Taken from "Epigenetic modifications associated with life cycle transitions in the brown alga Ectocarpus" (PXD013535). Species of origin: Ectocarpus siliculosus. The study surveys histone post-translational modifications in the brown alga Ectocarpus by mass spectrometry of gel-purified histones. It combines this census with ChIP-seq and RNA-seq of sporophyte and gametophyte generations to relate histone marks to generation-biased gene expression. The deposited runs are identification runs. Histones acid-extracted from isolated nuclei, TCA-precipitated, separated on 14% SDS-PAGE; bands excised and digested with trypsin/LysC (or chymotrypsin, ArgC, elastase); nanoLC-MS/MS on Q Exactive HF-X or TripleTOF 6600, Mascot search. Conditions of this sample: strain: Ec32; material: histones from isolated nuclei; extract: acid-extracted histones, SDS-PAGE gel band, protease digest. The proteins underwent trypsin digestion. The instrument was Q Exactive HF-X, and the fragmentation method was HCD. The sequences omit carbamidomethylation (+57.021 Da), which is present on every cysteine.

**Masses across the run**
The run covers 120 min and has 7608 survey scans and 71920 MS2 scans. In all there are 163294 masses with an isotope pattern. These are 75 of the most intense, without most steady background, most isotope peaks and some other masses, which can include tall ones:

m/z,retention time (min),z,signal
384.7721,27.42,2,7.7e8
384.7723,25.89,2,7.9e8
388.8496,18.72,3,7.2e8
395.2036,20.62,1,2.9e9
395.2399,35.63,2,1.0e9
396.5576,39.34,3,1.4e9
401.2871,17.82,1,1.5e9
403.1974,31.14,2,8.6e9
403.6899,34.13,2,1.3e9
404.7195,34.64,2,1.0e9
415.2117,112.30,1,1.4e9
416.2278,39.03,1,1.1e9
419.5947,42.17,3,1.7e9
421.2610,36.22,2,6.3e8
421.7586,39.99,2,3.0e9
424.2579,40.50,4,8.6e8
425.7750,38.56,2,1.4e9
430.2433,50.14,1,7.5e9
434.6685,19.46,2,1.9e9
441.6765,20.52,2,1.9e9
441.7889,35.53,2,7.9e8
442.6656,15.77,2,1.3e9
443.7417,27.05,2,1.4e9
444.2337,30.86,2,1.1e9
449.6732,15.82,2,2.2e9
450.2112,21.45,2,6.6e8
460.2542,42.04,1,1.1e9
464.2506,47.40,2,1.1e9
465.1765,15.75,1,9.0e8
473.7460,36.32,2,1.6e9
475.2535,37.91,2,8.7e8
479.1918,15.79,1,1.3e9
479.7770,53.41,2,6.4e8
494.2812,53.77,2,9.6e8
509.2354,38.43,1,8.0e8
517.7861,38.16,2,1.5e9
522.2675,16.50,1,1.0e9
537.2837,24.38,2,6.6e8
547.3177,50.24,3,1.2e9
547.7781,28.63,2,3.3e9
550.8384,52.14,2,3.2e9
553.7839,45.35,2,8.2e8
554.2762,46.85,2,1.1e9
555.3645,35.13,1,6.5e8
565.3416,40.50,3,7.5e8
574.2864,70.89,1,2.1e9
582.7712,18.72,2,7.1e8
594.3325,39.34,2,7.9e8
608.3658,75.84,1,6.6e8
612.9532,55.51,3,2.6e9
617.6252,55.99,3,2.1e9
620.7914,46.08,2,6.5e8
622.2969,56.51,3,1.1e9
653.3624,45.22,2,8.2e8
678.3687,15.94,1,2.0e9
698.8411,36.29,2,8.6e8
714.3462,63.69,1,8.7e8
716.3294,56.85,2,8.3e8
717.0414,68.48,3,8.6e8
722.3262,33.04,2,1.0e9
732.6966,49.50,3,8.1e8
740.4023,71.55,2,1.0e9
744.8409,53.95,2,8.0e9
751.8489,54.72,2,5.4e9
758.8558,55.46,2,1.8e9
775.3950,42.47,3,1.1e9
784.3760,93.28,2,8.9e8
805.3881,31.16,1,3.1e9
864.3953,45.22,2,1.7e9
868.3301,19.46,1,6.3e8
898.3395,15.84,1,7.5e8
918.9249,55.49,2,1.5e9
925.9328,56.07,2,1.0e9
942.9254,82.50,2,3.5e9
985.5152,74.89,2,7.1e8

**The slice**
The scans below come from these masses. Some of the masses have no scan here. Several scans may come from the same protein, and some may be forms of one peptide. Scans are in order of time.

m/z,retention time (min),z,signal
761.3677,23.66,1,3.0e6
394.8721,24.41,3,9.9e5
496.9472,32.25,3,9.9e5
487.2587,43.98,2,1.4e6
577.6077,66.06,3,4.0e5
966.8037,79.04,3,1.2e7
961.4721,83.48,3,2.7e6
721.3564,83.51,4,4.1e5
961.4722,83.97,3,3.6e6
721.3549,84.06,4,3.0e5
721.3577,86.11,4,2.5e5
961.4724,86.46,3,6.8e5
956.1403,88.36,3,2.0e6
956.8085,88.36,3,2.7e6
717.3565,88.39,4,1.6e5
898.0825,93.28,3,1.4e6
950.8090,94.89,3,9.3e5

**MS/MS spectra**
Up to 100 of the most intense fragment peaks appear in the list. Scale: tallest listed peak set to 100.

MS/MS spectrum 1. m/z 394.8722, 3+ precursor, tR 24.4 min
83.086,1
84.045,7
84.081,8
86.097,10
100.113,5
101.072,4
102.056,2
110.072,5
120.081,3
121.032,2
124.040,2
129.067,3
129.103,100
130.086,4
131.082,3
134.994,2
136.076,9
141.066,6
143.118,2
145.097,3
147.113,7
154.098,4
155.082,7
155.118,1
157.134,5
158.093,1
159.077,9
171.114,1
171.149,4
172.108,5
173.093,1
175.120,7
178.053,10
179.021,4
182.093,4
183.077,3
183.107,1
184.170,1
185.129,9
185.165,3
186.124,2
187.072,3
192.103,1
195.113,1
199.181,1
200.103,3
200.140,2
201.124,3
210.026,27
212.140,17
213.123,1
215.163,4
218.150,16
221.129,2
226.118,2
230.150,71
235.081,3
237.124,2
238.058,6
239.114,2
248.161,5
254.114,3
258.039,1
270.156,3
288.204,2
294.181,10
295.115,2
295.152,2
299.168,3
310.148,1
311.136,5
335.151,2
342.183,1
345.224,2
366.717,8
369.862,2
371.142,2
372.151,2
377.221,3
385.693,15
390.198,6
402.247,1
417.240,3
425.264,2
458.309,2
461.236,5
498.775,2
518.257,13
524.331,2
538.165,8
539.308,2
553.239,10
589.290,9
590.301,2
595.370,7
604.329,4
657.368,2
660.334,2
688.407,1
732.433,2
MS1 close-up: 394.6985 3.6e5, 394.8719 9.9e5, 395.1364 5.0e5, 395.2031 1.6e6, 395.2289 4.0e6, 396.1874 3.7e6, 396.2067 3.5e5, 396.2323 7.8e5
Call: GEYTHAVHLR (probable)
From: RRM domain-containing protein (Esi_0003_0226, D7FW49)
Labelled peaks: imm. E-H2O = 84.045, imm. L/I = 86.097, imm. E = 102.056, imm. H = 110.072, imm. Y = 136.076, y1-NH3 = 158.093, a2 = 159.077, y1 = 175.120, b2 = 187.072, y2 = 288.204, y6 2+ = 366.717, y7 2+ = 417.240, y3 = 425.264, y8 2+ = 498.775, y4 = 524.331, y5 = 595.370, y6 = 732.433

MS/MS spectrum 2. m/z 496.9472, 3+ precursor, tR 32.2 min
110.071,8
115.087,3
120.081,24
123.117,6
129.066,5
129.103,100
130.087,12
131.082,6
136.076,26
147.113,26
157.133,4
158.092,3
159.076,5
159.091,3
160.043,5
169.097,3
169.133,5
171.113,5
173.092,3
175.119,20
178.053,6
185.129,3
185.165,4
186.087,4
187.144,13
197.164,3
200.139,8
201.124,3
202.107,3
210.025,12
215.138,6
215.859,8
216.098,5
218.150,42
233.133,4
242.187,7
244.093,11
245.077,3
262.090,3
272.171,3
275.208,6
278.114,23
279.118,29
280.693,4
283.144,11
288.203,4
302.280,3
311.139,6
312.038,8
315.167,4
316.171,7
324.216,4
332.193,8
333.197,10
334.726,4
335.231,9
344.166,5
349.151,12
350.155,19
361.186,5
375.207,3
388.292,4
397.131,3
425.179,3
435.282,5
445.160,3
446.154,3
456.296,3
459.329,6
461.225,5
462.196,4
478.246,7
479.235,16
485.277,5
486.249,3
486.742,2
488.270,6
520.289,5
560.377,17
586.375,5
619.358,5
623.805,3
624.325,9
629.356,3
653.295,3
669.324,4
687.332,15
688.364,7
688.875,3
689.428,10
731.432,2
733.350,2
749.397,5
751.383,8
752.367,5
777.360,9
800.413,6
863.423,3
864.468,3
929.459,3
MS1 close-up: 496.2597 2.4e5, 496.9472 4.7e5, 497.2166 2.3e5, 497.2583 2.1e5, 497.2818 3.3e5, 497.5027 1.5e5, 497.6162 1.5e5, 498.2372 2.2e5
Call: LKNESDLETALKK (secure)
From: RRM domain-containing protein (Esi_0003_0226, D7FW49)
Labelled peaks: y1-H2O = 129.103, y1-NH3 = 130.087, y1 = 147.113, b2 = 242.187, y2 = 275.208, y5 2+ = 280.693, b6 2+ = 344.166, y3 = 388.292, y4 = 459.329, b4 = 485.277, y5 = 560.377, y11 2+ = 624.325, b6-H2O = 669.324, b6 = 687.332, b7 = 800.413, b8 = 929.459

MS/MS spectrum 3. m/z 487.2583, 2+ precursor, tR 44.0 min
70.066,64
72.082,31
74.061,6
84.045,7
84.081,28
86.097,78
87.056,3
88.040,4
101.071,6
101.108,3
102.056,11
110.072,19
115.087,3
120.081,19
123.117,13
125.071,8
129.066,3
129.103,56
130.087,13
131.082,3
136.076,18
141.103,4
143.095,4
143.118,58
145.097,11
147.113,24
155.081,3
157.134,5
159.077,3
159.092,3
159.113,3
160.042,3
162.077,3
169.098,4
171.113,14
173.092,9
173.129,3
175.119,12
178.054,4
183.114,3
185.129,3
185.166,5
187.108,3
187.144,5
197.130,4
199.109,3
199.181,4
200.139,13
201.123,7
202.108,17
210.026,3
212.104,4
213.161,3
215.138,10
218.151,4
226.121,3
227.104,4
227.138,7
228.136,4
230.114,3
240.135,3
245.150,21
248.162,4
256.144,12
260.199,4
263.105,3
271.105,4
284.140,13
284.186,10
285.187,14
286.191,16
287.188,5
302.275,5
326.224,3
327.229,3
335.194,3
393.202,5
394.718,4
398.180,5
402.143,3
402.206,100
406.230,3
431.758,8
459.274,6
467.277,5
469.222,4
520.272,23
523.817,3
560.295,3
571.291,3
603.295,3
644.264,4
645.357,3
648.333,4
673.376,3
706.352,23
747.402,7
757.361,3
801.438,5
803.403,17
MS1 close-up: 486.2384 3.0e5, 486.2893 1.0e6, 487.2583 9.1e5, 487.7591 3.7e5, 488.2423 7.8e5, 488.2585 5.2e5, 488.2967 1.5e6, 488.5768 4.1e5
Call: GLPWNASTK (secure)
From: RRM domain-containing protein (Esi_0003_0226, D7FW49)
Labelled peaks: imm. P = 70.066, imm. T = 74.061, imm. K-NH3 = 84.081, imm. L/I = 86.097, imm. N = 87.056, imm. K = 101.108, y1-H2O = 129.103, y1-NH3 = 130.087, int. AS-CO = 131.082, a2 = 143.118, y1 = 147.113, int. AS = 159.077, imm. W = 159.092, b2 = 171.113, y2 = 248.162, int. PW-CO = 256.144, int. PW = 284.140, y3 = 335.194, y7-H2O 2+ = 393.202, int. PWN = 398.180, y7 2+ = 402.206, y4 = 406.230, int. PWNA = 469.222, y5 = 520.272, y6 = 706.352, y7 = 803.403

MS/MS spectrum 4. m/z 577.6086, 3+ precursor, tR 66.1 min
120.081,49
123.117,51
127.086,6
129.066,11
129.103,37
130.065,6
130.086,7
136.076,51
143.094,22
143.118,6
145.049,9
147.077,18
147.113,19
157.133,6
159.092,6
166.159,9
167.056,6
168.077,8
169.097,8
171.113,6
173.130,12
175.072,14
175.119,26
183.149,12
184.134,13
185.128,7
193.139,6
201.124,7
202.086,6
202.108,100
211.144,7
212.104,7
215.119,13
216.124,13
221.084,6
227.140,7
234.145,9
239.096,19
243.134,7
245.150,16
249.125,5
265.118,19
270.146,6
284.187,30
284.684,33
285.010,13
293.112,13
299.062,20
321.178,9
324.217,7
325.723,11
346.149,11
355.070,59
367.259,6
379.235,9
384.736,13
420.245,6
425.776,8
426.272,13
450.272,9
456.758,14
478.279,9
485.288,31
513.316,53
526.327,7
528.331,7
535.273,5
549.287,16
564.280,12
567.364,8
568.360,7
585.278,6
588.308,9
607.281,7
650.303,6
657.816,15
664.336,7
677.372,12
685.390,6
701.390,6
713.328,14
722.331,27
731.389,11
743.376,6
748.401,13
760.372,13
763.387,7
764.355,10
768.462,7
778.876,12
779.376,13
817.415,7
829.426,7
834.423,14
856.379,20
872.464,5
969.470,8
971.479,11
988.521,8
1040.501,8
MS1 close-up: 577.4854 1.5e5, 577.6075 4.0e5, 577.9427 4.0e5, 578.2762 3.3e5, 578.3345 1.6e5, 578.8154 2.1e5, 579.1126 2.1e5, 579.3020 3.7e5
Call: SSIEDVEHALDDVSSK (probable)
From: RRM domain-containing protein (Esi_0003_0226, D7FW49)
Labelled peaks: y1-H2O = 129.103, y1-NH3 = 130.086, a2 = 147.077, y1 = 147.113, b2 = 175.072, y2 = 234.145, b3-H2O = 270.146, y3 = 321.178, y4 = 420.245, y5 = 535.273, y6 = 650.303, y12 2+ = 657.816, y13-H2O 2+ = 713.328, y13 2+ = 722.331, y7 = 763.387, y14 2+ = 778.876, y14 2+ M+1 = 779.376, y8 = 834.423, y9 = 971.479

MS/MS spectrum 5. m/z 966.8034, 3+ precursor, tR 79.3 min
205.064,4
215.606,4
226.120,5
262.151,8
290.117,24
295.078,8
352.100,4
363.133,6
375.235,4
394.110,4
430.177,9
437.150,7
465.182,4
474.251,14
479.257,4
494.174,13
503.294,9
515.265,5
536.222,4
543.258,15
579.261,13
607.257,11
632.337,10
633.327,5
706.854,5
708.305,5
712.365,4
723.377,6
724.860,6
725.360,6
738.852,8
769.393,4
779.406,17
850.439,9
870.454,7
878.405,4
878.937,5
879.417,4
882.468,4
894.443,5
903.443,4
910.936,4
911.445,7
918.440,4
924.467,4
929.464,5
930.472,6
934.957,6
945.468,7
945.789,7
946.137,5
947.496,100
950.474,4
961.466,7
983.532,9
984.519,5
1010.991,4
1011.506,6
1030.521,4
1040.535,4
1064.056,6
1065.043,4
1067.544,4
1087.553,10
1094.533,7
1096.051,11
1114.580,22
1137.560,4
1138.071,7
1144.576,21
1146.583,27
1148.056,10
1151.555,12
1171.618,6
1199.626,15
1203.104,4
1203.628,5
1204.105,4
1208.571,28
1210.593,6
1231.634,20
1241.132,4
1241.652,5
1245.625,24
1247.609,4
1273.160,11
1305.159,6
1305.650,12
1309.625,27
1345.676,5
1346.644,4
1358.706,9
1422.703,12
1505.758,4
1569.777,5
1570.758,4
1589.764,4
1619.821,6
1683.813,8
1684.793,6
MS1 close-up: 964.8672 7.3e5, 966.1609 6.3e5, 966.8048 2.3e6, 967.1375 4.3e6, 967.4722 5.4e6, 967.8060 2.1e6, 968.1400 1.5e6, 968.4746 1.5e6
Call: AAMM(+31.99)GITGLVTHNFLTGGM(+15.99)PAFEQISR (uncertain); else AAM(+31.99)MGITGLVTHNFLTGGM(+15.99)PAFEQISR (outside chance)
From: Light harvesting complex protein (LHCP23, D7G8V9)
Labelled peaks for the first candidate: int. GM(+15.99) = 205.064, y2 = 262.151, int. MM(+31.99) = 295.078, int. MM(+31.99)G = 352.100, int. TGGM(+15.99) = 363.133, y3 = 375.235, b4 = 437.150, int. MM(+31.99)GI = 465.182, y8 2+ = 474.251, b5 = 494.174, y4 = 503.294, a6 = 579.261, b6 = 607.257, y5 = 632.337, b7 = 708.305, b14 2+ = 738.852, y6 = 779.406, y7 = 850.439, b9 = 878.405, y16-CH4SO 2+ = 878.937, y16 2+ = 910.936, y16 2+ M+1 = 911.445, y17-CH4SO 2+ = 929.464, y8-NH3 = 930.472, precursor-CH4SO 3+ = 945.468, y8 = 947.496, y17 2+ = 961.466, y18 2+ = 1010.991, y20-CH4SO 2+ = 1064.056, y19 2+ = 1067.544, y20-NH3 2+ = 1087.553, y9 = 1094.533, y20 2+ = 1096.051, y21-CH4SO 2+ = 1114.580, y21-H2O 2+ = 1137.560, y21-NH3 2+ = 1138.071, y11-CH4SO = 1144.576, y21 2+ = 1146.583, y10 = 1151.555, y23-CH4SO 2+ = 1199.626, y22 2+ = 1203.104, y11 = 1208.571, y23 2+ = 1231.634, y12-CH4SO = 1245.625, y12 = 1309.625, y13-CH4SO = 1358.706, y13 = 1422.703, y14 = 1569.777, b15 = 1589.764, y15-CH4SO = 1619.821, y15 = 1683.813

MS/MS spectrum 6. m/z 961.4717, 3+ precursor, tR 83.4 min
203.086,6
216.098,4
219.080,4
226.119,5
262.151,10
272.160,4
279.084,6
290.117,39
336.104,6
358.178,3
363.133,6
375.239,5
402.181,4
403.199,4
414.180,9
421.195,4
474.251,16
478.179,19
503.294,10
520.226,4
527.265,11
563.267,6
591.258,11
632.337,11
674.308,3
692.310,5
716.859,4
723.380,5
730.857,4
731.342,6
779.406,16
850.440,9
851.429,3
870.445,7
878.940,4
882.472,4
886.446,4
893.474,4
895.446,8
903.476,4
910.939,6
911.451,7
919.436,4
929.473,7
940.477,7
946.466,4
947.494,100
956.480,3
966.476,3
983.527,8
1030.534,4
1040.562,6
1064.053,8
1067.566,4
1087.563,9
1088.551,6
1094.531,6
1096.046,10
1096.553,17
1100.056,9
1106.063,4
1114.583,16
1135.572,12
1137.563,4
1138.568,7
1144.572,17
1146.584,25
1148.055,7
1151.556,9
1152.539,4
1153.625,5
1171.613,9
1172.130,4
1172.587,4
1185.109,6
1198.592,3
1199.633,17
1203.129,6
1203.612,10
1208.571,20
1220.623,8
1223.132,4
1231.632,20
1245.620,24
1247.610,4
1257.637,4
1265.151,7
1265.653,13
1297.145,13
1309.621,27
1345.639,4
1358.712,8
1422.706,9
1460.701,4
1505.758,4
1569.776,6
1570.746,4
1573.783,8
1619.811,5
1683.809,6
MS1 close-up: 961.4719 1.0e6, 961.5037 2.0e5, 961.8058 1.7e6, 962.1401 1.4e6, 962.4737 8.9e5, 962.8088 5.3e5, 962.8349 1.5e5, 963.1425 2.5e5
Call: AAM(+15.99)MGITGLVTHNFLTGGM(+15.99)PAFEQISR (secure)
From: Light harvesting complex protein (LHCP23, D7G8V9)
Labelled peaks: int. TGG = 216.098, int. AM(+15.99) = 219.080, b3-CH4SO = 226.119, y2 = 262.151, int. GIT = 272.160, int. M(+15.99)M = 279.084, b3 = 290.117, int. M(+15.99)MG = 336.104, int. TGGM(+15.99) = 363.133, y3 = 375.239, int. MGIT = 403.199, b5-CH4SO = 414.180, y8 2+ = 474.251, b5 = 478.179, y4 = 503.294, b6-CH4SO = 527.265, a6 = 563.267, b6 = 591.258, y5 = 632.337, b7-H2O = 674.308, b7 = 692.310, b14 2+ = 730.857, y6 = 779.406, y7 = 850.440, y16-CH4SO 2+ = 878.940, y16 2+ = 910.939, y8-H2O = 929.473, y8 = 947.494, y9-CH4SO = 1030.534, y20-CH4SO 2+ = 1064.053, y9 = 1094.531, y20 2+ = 1096.046, y20 2+ M+1 = 1096.553, y21-CH4SO 2+ = 1114.583, y21-H2O 2+ = 1137.563, y11-CH4SO = 1144.572, y21 2+ = 1146.584, y10 = 1151.556, y23-CH4SO 2+ = 1199.633, y22 2+ = 1203.129, y11 = 1208.571, y23 2+ = 1231.632, y12-CH4SO = 1245.620, y24-CH4SO 2+ = 1265.151, y24-CH4SO 2+ M+1 = 1265.653, y24 2+ = 1297.145, y12 = 1309.621, b26-H2O 2+ = 1345.639, y13-CH4SO = 1358.712, y13 = 1422.706, b14 = 1460.701, y14 = 1569.776, b15 = 1573.783, y15-CH4SO = 1619.811, y15 = 1683.809

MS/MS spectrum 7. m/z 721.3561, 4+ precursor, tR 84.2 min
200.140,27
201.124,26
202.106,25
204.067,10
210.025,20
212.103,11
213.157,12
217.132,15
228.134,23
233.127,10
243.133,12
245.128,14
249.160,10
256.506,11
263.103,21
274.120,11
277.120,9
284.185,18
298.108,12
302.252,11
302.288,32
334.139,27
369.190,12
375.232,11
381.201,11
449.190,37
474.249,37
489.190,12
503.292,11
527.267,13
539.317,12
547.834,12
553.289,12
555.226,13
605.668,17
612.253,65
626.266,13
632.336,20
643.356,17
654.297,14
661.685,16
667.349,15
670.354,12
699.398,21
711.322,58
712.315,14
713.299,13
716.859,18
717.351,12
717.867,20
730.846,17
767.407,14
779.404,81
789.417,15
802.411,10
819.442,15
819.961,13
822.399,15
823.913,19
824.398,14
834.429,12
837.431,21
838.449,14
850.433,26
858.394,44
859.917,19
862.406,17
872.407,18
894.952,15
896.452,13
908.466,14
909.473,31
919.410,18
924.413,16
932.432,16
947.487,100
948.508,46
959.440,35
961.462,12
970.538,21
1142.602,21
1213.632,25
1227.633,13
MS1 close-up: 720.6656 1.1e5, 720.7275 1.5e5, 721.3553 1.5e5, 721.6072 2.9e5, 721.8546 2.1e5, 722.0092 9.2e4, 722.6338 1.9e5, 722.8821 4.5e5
The same neutral mass as scan 6, at another charge. A modification may sit on another residue here, which would move the fragments between the two sites. Recurring here: scan 6's b14 2+, y3, y4, y5, y6, y7, y8 and y8 2+.
Call: AAMM(+15.99)GITGLVTHNFLTGGM(+15.99)PAFEQISR (favoured); else AAM(+15.99)MGITGLVTHNFLTGGM(+15.99)PAFEQISR (outside chance)
From: Light harvesting complex protein (LHCP23, D7G8V9)
Labelled peaks for the first candidate: y2-NH3 = 245.128, b3 = 274.120, y3 = 375.232, y6-H2O 2+ = 381.201, int. MM(+15.99)GI = 449.190, y8 2+ = 474.249, y4 = 503.292, y5 = 632.336, precursor-H2O 4+ = 716.859, b14 2+ = 730.846, y6 = 779.404, y22 3+ = 802.411, y7 = 850.433, b9 = 862.406, b18 2+ = 894.952, y8 = 947.487, b19-H2O 2+ = 959.440, y17 2+ = 961.462

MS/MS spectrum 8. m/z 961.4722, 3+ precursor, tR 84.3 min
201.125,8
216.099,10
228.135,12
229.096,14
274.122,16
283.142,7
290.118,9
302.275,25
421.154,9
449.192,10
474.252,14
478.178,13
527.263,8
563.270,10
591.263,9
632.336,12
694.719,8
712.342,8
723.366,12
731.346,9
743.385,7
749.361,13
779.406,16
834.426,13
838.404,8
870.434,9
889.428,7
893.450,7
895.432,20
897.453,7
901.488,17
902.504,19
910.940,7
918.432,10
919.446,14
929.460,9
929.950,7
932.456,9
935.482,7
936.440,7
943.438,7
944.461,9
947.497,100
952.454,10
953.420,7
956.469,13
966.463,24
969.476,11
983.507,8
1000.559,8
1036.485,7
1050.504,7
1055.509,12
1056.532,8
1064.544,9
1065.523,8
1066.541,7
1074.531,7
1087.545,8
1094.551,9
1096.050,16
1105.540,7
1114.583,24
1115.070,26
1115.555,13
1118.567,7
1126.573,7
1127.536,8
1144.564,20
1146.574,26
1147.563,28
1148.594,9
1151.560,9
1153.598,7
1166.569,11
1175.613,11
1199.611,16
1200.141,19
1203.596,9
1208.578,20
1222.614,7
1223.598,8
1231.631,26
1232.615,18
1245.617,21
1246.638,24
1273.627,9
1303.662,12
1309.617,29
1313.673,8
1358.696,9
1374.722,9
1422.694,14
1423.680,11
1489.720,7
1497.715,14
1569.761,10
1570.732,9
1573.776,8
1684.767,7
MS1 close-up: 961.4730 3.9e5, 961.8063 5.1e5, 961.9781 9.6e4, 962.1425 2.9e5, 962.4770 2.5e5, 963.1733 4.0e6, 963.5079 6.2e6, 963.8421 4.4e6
The same precursor as scan 6. A modification may sit on another residue here, which would move the fragments between the two sites. The peaks in common include scan 6's y11, y12, y13, y14, y16 2+, y20 2+, y21 2+ and y23 2+.
Call: AAMM(+15.99)GITGLVTHNFLTGGM(+15.99)PAFEQISR (favoured); else AAM(+15.99)MGITGLVTHNFLTGGM(+15.99)PAFEQISR (outside chance)
From: Light harvesting complex protein (LHCP23, D7G8V9)
Labelled peaks for the first candidate: int. TGG = 216.099, b3 = 274.122, b4 = 421.154, int. MM(+15.99)GI = 449.192, y8 2+ = 474.252, b5 = 478.178, b6-CH4SO = 527.263, a6 = 563.270, b6 = 591.263, y5 = 632.336, y6 = 779.406, y24 3+ = 870.434, y16 2+ = 910.940, y8 = 947.497, y17-H2O 2+ = 952.454, y20-NH3 2+ = 1087.545, y20 2+ = 1096.050, y21-CH4SO 2+ = 1114.583, y21 2+ = 1146.574, y10 = 1151.560, y11 = 1208.578, y23-H2O 2+ = 1222.614, y23 2+ = 1231.631, y12-CH4SO = 1245.617, y12 = 1309.617, y13 = 1422.694, y14 = 1569.761, b15 = 1573.776

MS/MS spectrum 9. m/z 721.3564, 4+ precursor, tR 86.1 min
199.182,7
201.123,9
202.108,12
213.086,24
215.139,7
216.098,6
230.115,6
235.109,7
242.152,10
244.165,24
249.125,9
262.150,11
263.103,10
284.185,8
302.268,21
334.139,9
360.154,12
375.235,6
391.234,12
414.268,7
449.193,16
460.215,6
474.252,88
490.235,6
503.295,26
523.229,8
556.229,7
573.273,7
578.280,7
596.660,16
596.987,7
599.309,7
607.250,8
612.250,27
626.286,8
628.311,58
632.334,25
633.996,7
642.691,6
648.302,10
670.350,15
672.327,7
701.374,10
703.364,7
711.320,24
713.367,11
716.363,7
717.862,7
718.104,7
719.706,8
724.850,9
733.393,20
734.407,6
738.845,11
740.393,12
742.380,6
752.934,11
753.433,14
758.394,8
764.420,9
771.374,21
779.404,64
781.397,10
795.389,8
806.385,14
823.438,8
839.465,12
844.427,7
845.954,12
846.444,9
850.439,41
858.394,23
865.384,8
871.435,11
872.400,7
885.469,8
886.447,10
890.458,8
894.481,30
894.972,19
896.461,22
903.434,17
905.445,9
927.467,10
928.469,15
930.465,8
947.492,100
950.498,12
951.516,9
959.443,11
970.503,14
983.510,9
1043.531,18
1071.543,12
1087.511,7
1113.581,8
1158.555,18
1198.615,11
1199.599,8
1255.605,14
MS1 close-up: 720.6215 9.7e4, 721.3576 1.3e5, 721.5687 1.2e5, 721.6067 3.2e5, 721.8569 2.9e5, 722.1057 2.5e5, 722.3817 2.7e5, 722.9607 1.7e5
The same neutral mass as scan 6, at another charge, but 3 min later. A modification may sit on another residue here, which would move the fragments between the two sites. Shared peaks include scan 6's y2, y3, y4, y5, y6, y7, y8 and y8 2+.
Call: AAM(+15.99)M(+15.99)GITGLVTHNFLTGGMPAFEQISR (probable)
From: Light harvesting complex protein (LHCP23, D7G8V9)
Labelled peaks: int. TGG = 216.098, y2 = 262.150, y3 = 375.235, y8 2+ = 474.252, y4 = 503.295, b6 = 607.250, y5 = 632.334, b14 2+ = 738.845, y6 = 779.404, b15 2+ = 795.389, y7 = 850.439, y8-NH3 = 930.465, y8 = 947.492, b19-H2O 2+ = 959.443

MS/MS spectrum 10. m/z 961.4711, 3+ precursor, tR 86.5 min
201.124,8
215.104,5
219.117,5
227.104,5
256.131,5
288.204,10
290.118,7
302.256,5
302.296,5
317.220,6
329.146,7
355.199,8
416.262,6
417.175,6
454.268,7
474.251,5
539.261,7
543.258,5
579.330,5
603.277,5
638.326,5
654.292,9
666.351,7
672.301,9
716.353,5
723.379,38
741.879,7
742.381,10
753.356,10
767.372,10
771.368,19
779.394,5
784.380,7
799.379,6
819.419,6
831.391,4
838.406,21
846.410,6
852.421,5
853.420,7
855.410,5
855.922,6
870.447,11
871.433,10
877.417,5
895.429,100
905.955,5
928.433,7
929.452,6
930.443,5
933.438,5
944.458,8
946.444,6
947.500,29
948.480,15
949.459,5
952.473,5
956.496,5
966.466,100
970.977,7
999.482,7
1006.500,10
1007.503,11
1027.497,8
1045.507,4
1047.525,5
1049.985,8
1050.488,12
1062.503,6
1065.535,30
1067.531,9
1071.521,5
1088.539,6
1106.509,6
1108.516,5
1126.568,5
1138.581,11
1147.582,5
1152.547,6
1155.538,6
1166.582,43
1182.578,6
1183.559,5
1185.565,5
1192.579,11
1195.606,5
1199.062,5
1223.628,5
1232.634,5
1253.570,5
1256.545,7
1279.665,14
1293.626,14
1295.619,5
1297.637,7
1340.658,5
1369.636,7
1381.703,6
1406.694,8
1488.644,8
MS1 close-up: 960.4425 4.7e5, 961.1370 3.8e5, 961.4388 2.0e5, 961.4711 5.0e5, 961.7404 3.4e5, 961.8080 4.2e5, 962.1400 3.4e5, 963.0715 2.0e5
The same precursor as scan 6, but 3 min later. A modification may sit on another residue here, which would move the fragments between the two sites. The peaks in common include that scan's b3, y8 and y8 2+.
Call: AAM(+15.99)M(+15.99)GITGLVTHNFLTGGMPAFEQISR (probable)
From: Light harvesting complex protein (LHCP23, D7G8V9)
Labelled peaks: b3 = 290.118, y8 2+ = 474.251, b6-CH4SO = 543.258, y17-H2O 2+ = 944.458, y8 = 947.500, y21 2+ = 1138.581, y11 = 1192.579, y23 2+ = 1223.628, y12 = 1293.626

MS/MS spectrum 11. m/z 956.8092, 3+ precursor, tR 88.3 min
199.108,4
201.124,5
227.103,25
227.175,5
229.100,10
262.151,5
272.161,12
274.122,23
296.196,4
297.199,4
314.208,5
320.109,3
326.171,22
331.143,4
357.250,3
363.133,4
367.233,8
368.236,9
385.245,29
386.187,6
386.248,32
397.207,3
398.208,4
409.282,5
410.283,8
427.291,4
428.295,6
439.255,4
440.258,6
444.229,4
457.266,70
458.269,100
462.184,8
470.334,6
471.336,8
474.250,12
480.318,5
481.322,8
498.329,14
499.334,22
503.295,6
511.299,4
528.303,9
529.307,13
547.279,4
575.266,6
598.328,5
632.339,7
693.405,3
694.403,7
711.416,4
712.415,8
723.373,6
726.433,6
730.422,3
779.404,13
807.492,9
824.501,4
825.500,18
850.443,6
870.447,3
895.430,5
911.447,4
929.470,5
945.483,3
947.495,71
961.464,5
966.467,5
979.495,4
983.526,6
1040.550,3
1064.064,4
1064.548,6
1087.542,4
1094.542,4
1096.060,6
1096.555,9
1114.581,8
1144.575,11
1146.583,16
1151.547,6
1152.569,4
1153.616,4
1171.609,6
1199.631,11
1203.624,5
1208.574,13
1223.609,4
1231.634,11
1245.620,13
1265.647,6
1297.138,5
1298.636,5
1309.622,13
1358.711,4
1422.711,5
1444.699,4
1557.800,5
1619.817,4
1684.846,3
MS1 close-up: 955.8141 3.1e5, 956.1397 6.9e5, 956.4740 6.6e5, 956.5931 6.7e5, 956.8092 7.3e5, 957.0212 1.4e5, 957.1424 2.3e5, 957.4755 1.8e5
Call: AAMMGITGLVTHNFLTGGM(+15.99)PAFEQISR picked at isotope +2 (secure)
From: Light harvesting complex protein (LHCP23, D7G8V9)
Labelled peaks: y2 = 262.151, int. GIT = 272.161, b3 = 274.122, int. LVT-H2O = 296.196, int. LVT = 314.208, int. MMG = 320.109, int. TGGM(+15.99) = 363.133, int. ITGL = 385.245, b5 = 462.184, y8 2+ = 474.250, y4 = 503.295, b6 = 575.266, y5 = 632.339, y6 = 779.404, y7 = 850.443, y8-H2O = 929.470, b10 = 945.483, y8 = 947.495, y17 2+ = 961.464, y20-NH3 2+ = 1087.542, y9 = 1094.542, y20 2+ = 1096.060, y20 2+ M+1 = 1096.555, y21-CH4SO 2+ = 1114.581, y11-CH4SO = 1144.575, y21 2+ = 1146.583, y10 = 1151.547, y23-CH4SO 2+ = 1199.631, y11 = 1208.574, y23 2+ = 1231.634, y12-CH4SO = 1245.620, y24 2+ = 1297.138, y12 = 1309.622, y13-CH4SO = 1358.711, y13 = 1422.711, b14 = 1444.699, b15 = 1557.800, y15-CH4SO = 1619.817

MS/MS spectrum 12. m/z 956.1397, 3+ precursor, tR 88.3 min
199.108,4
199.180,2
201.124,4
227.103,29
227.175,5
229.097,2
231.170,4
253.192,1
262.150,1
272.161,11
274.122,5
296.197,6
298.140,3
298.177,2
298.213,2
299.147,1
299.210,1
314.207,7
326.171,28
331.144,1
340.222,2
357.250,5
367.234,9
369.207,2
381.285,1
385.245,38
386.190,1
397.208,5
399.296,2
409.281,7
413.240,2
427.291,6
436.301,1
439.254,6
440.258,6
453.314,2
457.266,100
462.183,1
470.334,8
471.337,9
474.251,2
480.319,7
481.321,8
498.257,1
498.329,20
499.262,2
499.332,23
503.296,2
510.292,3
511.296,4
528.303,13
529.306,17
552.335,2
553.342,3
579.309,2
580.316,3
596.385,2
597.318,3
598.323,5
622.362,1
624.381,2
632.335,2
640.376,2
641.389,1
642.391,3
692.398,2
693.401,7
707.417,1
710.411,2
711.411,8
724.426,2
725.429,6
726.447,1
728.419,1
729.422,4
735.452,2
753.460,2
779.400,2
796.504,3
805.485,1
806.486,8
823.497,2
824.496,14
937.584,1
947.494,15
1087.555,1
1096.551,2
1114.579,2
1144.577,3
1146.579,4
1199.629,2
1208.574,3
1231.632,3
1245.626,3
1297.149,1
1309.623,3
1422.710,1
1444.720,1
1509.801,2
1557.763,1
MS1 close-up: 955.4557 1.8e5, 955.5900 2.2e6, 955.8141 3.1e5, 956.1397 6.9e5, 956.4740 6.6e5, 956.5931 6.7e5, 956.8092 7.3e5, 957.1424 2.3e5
Against scan 10, this peptide measures about 15.99 Da lighter. The peaks in common include that scan's y8 and y8 2+. Shifted by that mass: scan 10's b3 to 274.122.
Call: AAMMGITGLVTHNFLTGGM(+15.99)PAFEQISR (probable)
From: Light harvesting complex protein (LHCP23, D7G8V9)
Labelled peaks: y2 = 262.150, b3 = 274.122, b5 = 462.183, y8 2+ = 474.251, y4 = 503.296, y5 = 632.335, y6 = 779.400, y8 = 947.494, y10-CH4SO = 1087.555, y21-CH4SO 2+ = 1114.579, y11-CH4SO = 1144.577, y21 2+ = 1146.579, y23-CH4SO 2+ = 1199.629, y11 = 1208.574, y23 2+ = 1231.632, y12-CH4SO = 1245.626, y24 2+ = 1297.149, y12 = 1309.623, y13 = 1422.710, b14 = 1444.720

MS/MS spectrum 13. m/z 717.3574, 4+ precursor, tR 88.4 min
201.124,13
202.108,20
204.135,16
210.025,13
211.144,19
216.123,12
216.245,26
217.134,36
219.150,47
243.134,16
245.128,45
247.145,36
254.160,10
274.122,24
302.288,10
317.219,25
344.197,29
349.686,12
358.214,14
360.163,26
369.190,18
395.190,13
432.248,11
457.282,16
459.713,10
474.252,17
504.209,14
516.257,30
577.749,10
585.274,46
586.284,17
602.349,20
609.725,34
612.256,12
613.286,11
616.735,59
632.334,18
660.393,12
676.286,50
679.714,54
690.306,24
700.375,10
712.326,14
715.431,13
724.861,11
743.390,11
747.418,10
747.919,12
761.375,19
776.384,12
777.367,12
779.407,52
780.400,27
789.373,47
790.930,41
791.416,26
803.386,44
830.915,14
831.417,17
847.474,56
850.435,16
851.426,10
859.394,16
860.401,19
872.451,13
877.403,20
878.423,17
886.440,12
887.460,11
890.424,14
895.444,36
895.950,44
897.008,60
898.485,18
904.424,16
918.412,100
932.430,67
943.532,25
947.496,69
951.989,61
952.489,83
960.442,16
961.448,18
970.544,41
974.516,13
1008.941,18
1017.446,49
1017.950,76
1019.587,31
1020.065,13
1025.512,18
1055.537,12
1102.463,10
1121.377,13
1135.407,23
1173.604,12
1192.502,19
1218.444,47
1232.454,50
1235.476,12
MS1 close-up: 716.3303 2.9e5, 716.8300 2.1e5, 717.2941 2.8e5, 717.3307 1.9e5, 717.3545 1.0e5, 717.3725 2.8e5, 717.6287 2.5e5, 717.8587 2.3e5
Call: AAMMGITGLVTHNFLTGGM(+15.99)PAFEQISR (uncertain); else AAMM(+15.99)GITGLVTHNFLTGGMPAFEQISR (outside chance)
From: Light harvesting complex protein (LHCP23, D7G8V9), if the peptide is right
Labelled peaks for the first candidate: y2-NH3 = 245.128, b3 = 274.122, y3-NH3 = 358.214, y8 2+ = 474.252, y5 = 632.334, y14-H2O 2+ = 776.384, y6 = 779.407, y7 = 850.435, b18-NH3 2+ = 878.423, y8 = 947.496

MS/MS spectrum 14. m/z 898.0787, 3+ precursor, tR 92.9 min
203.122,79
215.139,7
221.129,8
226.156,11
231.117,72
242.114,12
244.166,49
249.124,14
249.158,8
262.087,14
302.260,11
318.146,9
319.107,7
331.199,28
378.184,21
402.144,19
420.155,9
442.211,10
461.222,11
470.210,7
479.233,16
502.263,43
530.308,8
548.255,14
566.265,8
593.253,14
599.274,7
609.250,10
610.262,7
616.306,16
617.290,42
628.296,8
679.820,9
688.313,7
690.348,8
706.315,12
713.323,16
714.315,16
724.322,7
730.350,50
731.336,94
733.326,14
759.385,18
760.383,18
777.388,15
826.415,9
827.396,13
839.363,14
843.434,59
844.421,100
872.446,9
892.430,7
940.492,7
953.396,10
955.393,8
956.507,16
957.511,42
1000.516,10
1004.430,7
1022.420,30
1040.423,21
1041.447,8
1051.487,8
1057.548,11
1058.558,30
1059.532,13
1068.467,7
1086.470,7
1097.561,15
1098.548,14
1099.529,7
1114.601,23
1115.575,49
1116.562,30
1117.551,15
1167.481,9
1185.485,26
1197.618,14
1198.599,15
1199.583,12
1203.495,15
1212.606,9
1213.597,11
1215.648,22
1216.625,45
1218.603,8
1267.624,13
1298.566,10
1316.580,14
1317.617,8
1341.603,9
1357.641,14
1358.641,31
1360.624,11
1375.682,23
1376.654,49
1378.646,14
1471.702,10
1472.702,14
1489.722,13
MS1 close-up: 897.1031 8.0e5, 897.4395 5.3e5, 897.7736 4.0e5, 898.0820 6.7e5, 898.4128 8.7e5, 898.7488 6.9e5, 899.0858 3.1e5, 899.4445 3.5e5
Call: unknown

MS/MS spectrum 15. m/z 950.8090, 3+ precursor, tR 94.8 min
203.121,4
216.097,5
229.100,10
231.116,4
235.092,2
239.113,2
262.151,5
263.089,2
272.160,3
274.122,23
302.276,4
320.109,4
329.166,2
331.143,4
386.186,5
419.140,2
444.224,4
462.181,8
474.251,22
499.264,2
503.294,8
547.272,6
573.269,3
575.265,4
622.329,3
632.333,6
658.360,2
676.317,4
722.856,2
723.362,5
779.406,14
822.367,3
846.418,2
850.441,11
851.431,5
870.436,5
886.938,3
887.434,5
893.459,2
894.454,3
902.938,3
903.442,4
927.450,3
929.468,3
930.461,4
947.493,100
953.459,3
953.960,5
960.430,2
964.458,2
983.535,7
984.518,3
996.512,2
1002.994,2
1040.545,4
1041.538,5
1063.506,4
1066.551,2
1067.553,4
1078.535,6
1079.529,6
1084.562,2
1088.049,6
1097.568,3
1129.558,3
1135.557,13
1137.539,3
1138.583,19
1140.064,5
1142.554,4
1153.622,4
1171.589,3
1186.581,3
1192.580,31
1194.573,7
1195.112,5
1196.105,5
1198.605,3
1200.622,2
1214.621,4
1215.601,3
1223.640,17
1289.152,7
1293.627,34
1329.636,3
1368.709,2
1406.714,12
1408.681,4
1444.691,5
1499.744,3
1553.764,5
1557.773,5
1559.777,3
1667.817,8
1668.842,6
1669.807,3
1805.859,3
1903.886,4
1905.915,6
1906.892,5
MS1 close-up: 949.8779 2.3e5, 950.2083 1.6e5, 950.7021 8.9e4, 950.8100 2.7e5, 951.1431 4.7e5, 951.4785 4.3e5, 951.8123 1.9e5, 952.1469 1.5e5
Against scan 12, the neutral mass is about 15.99 Da lighter. Shared peaks include scan 12's b5, b14, y2, y4, y5, y6, y8 and y8 2+. Shifted by that mass, divided by the ion's charge: that scan's y11 to 1192.580, y12 to 1293.627, y13 to 1406.714, y21 2+ to 1138.583, y23 2+ to 1223.640.
Call: AAMMGITGLVTHNFLTGGMPAFEQISR (secure)
From: Light harvesting complex protein (LHCP23, D7G8V9)
Labelled peaks: int. TGG = 216.097, int. MP = 229.100, int. MM-CO = 235.092, int. TH = 239.113, y2 = 262.151, int. MM = 263.089, int. GIT = 272.160, b3 = 274.122, int. MMG = 320.109, b5 = 462.181, y8 2+ = 474.251, y4 = 503.294, a6 = 547.272, int. PAFEQ = 573.269, b6 = 575.265, y5 = 632.333, b7 = 676.317, b14 2+ = 722.856, y6 = 779.406, b9 = 846.418, y7 = 850.441, b18 2+ = 886.938, b18 2+ M+1 = 887.434, y16 2+ = 902.938, y25 3+ = 903.442, y8-H2O = 929.468, y8-NH3 = 930.461, y8 = 947.493, y17 2+ = 953.459, y17 2+ M+1 = 953.960, y18 2+ = 1002.994, y9 = 1078.535, y20-NH3 2+ = 1079.529, y20 2+ = 1088.049, y21-H2O 2+ = 1129.558, y10 = 1135.557, y21 2+ = 1138.583, y11 = 1192.580, y22 2+ = 1195.112, y23-H2O 2+ = 1214.621, y23 2+ = 1223.640, y24 2+ = 1289.152, y12 = 1293.627, b26-H2O 2+ = 1329.636, y13 = 1406.714, b14 = 1444.691, y14 = 1553.764, b15 = 1557.773, y15 = 1667.817, b19 = 1903.886, y17 = 1905.915

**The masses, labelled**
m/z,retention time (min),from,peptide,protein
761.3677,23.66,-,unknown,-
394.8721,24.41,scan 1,GEYTHAVHLR,RRM domain-containing protein (D7FW49)
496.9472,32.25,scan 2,LKNESDLETALKK,RRM domain-containing protein (D7FW49)
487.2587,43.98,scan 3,GLPWNASTK,RRM domain-containing protein (D7FW49)
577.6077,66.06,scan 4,SSIEDVEHALDDVSSK,RRM domain-containing protein (D7FW49)
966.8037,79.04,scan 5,AAMM(+31.99)GITGLVTHNFLTGGM(+15.99)PAFEQISR (site uncertain),LHCP23
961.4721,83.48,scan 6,AAM(+15.99)MGITGLVTHNFLTGGM(+15.99)PAFEQISR,LHCP23
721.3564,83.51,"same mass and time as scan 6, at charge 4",AAM(+15.99)MGITGLVTHNFLTGGM(+15.99)PAFEQISR,LHCP23
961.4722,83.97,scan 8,AAMM(+15.99)GITGLVTHNFLTGGM(+15.99)PAFEQISR (site uncertain),LHCP23
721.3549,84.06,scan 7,AAMM(+15.99)GITGLVTHNFLTGGM(+15.99)PAFEQISR (site uncertain),LHCP23
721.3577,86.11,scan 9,AAM(+15.99)M(+15.99)GITGLVTHNFLTGGMPAFEQISR,LHCP23
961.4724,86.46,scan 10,AAM(+15.99)M(+15.99)GITGLVTHNFLTGGMPAFEQISR,LHCP23
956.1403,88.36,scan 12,AAMMGITGLVTHNFLTGGM(+15.99)PAFEQISR,LHCP23
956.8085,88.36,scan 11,AAMMGITGLVTHNFLTGGM(+15.99)PAFEQISR picked at isotope +2,LHCP23
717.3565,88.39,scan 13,AAMMGITGLVTHNFLTGGM(+15.99)PAFEQISR (only a guess),"LHCP23, if the peptide is right"
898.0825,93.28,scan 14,unknown,-
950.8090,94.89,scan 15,AAMMGITGLVTHNFLTGGMPAFEQISR,LHCP23

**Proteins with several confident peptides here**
- Scans 1, 2, 3 and 4: 4 peptides of RRM domain-containing protein (Esi_0003_0226, D7FW49). These scans cover residues 42-60, 90-102 and 117-132 of its 670 residues.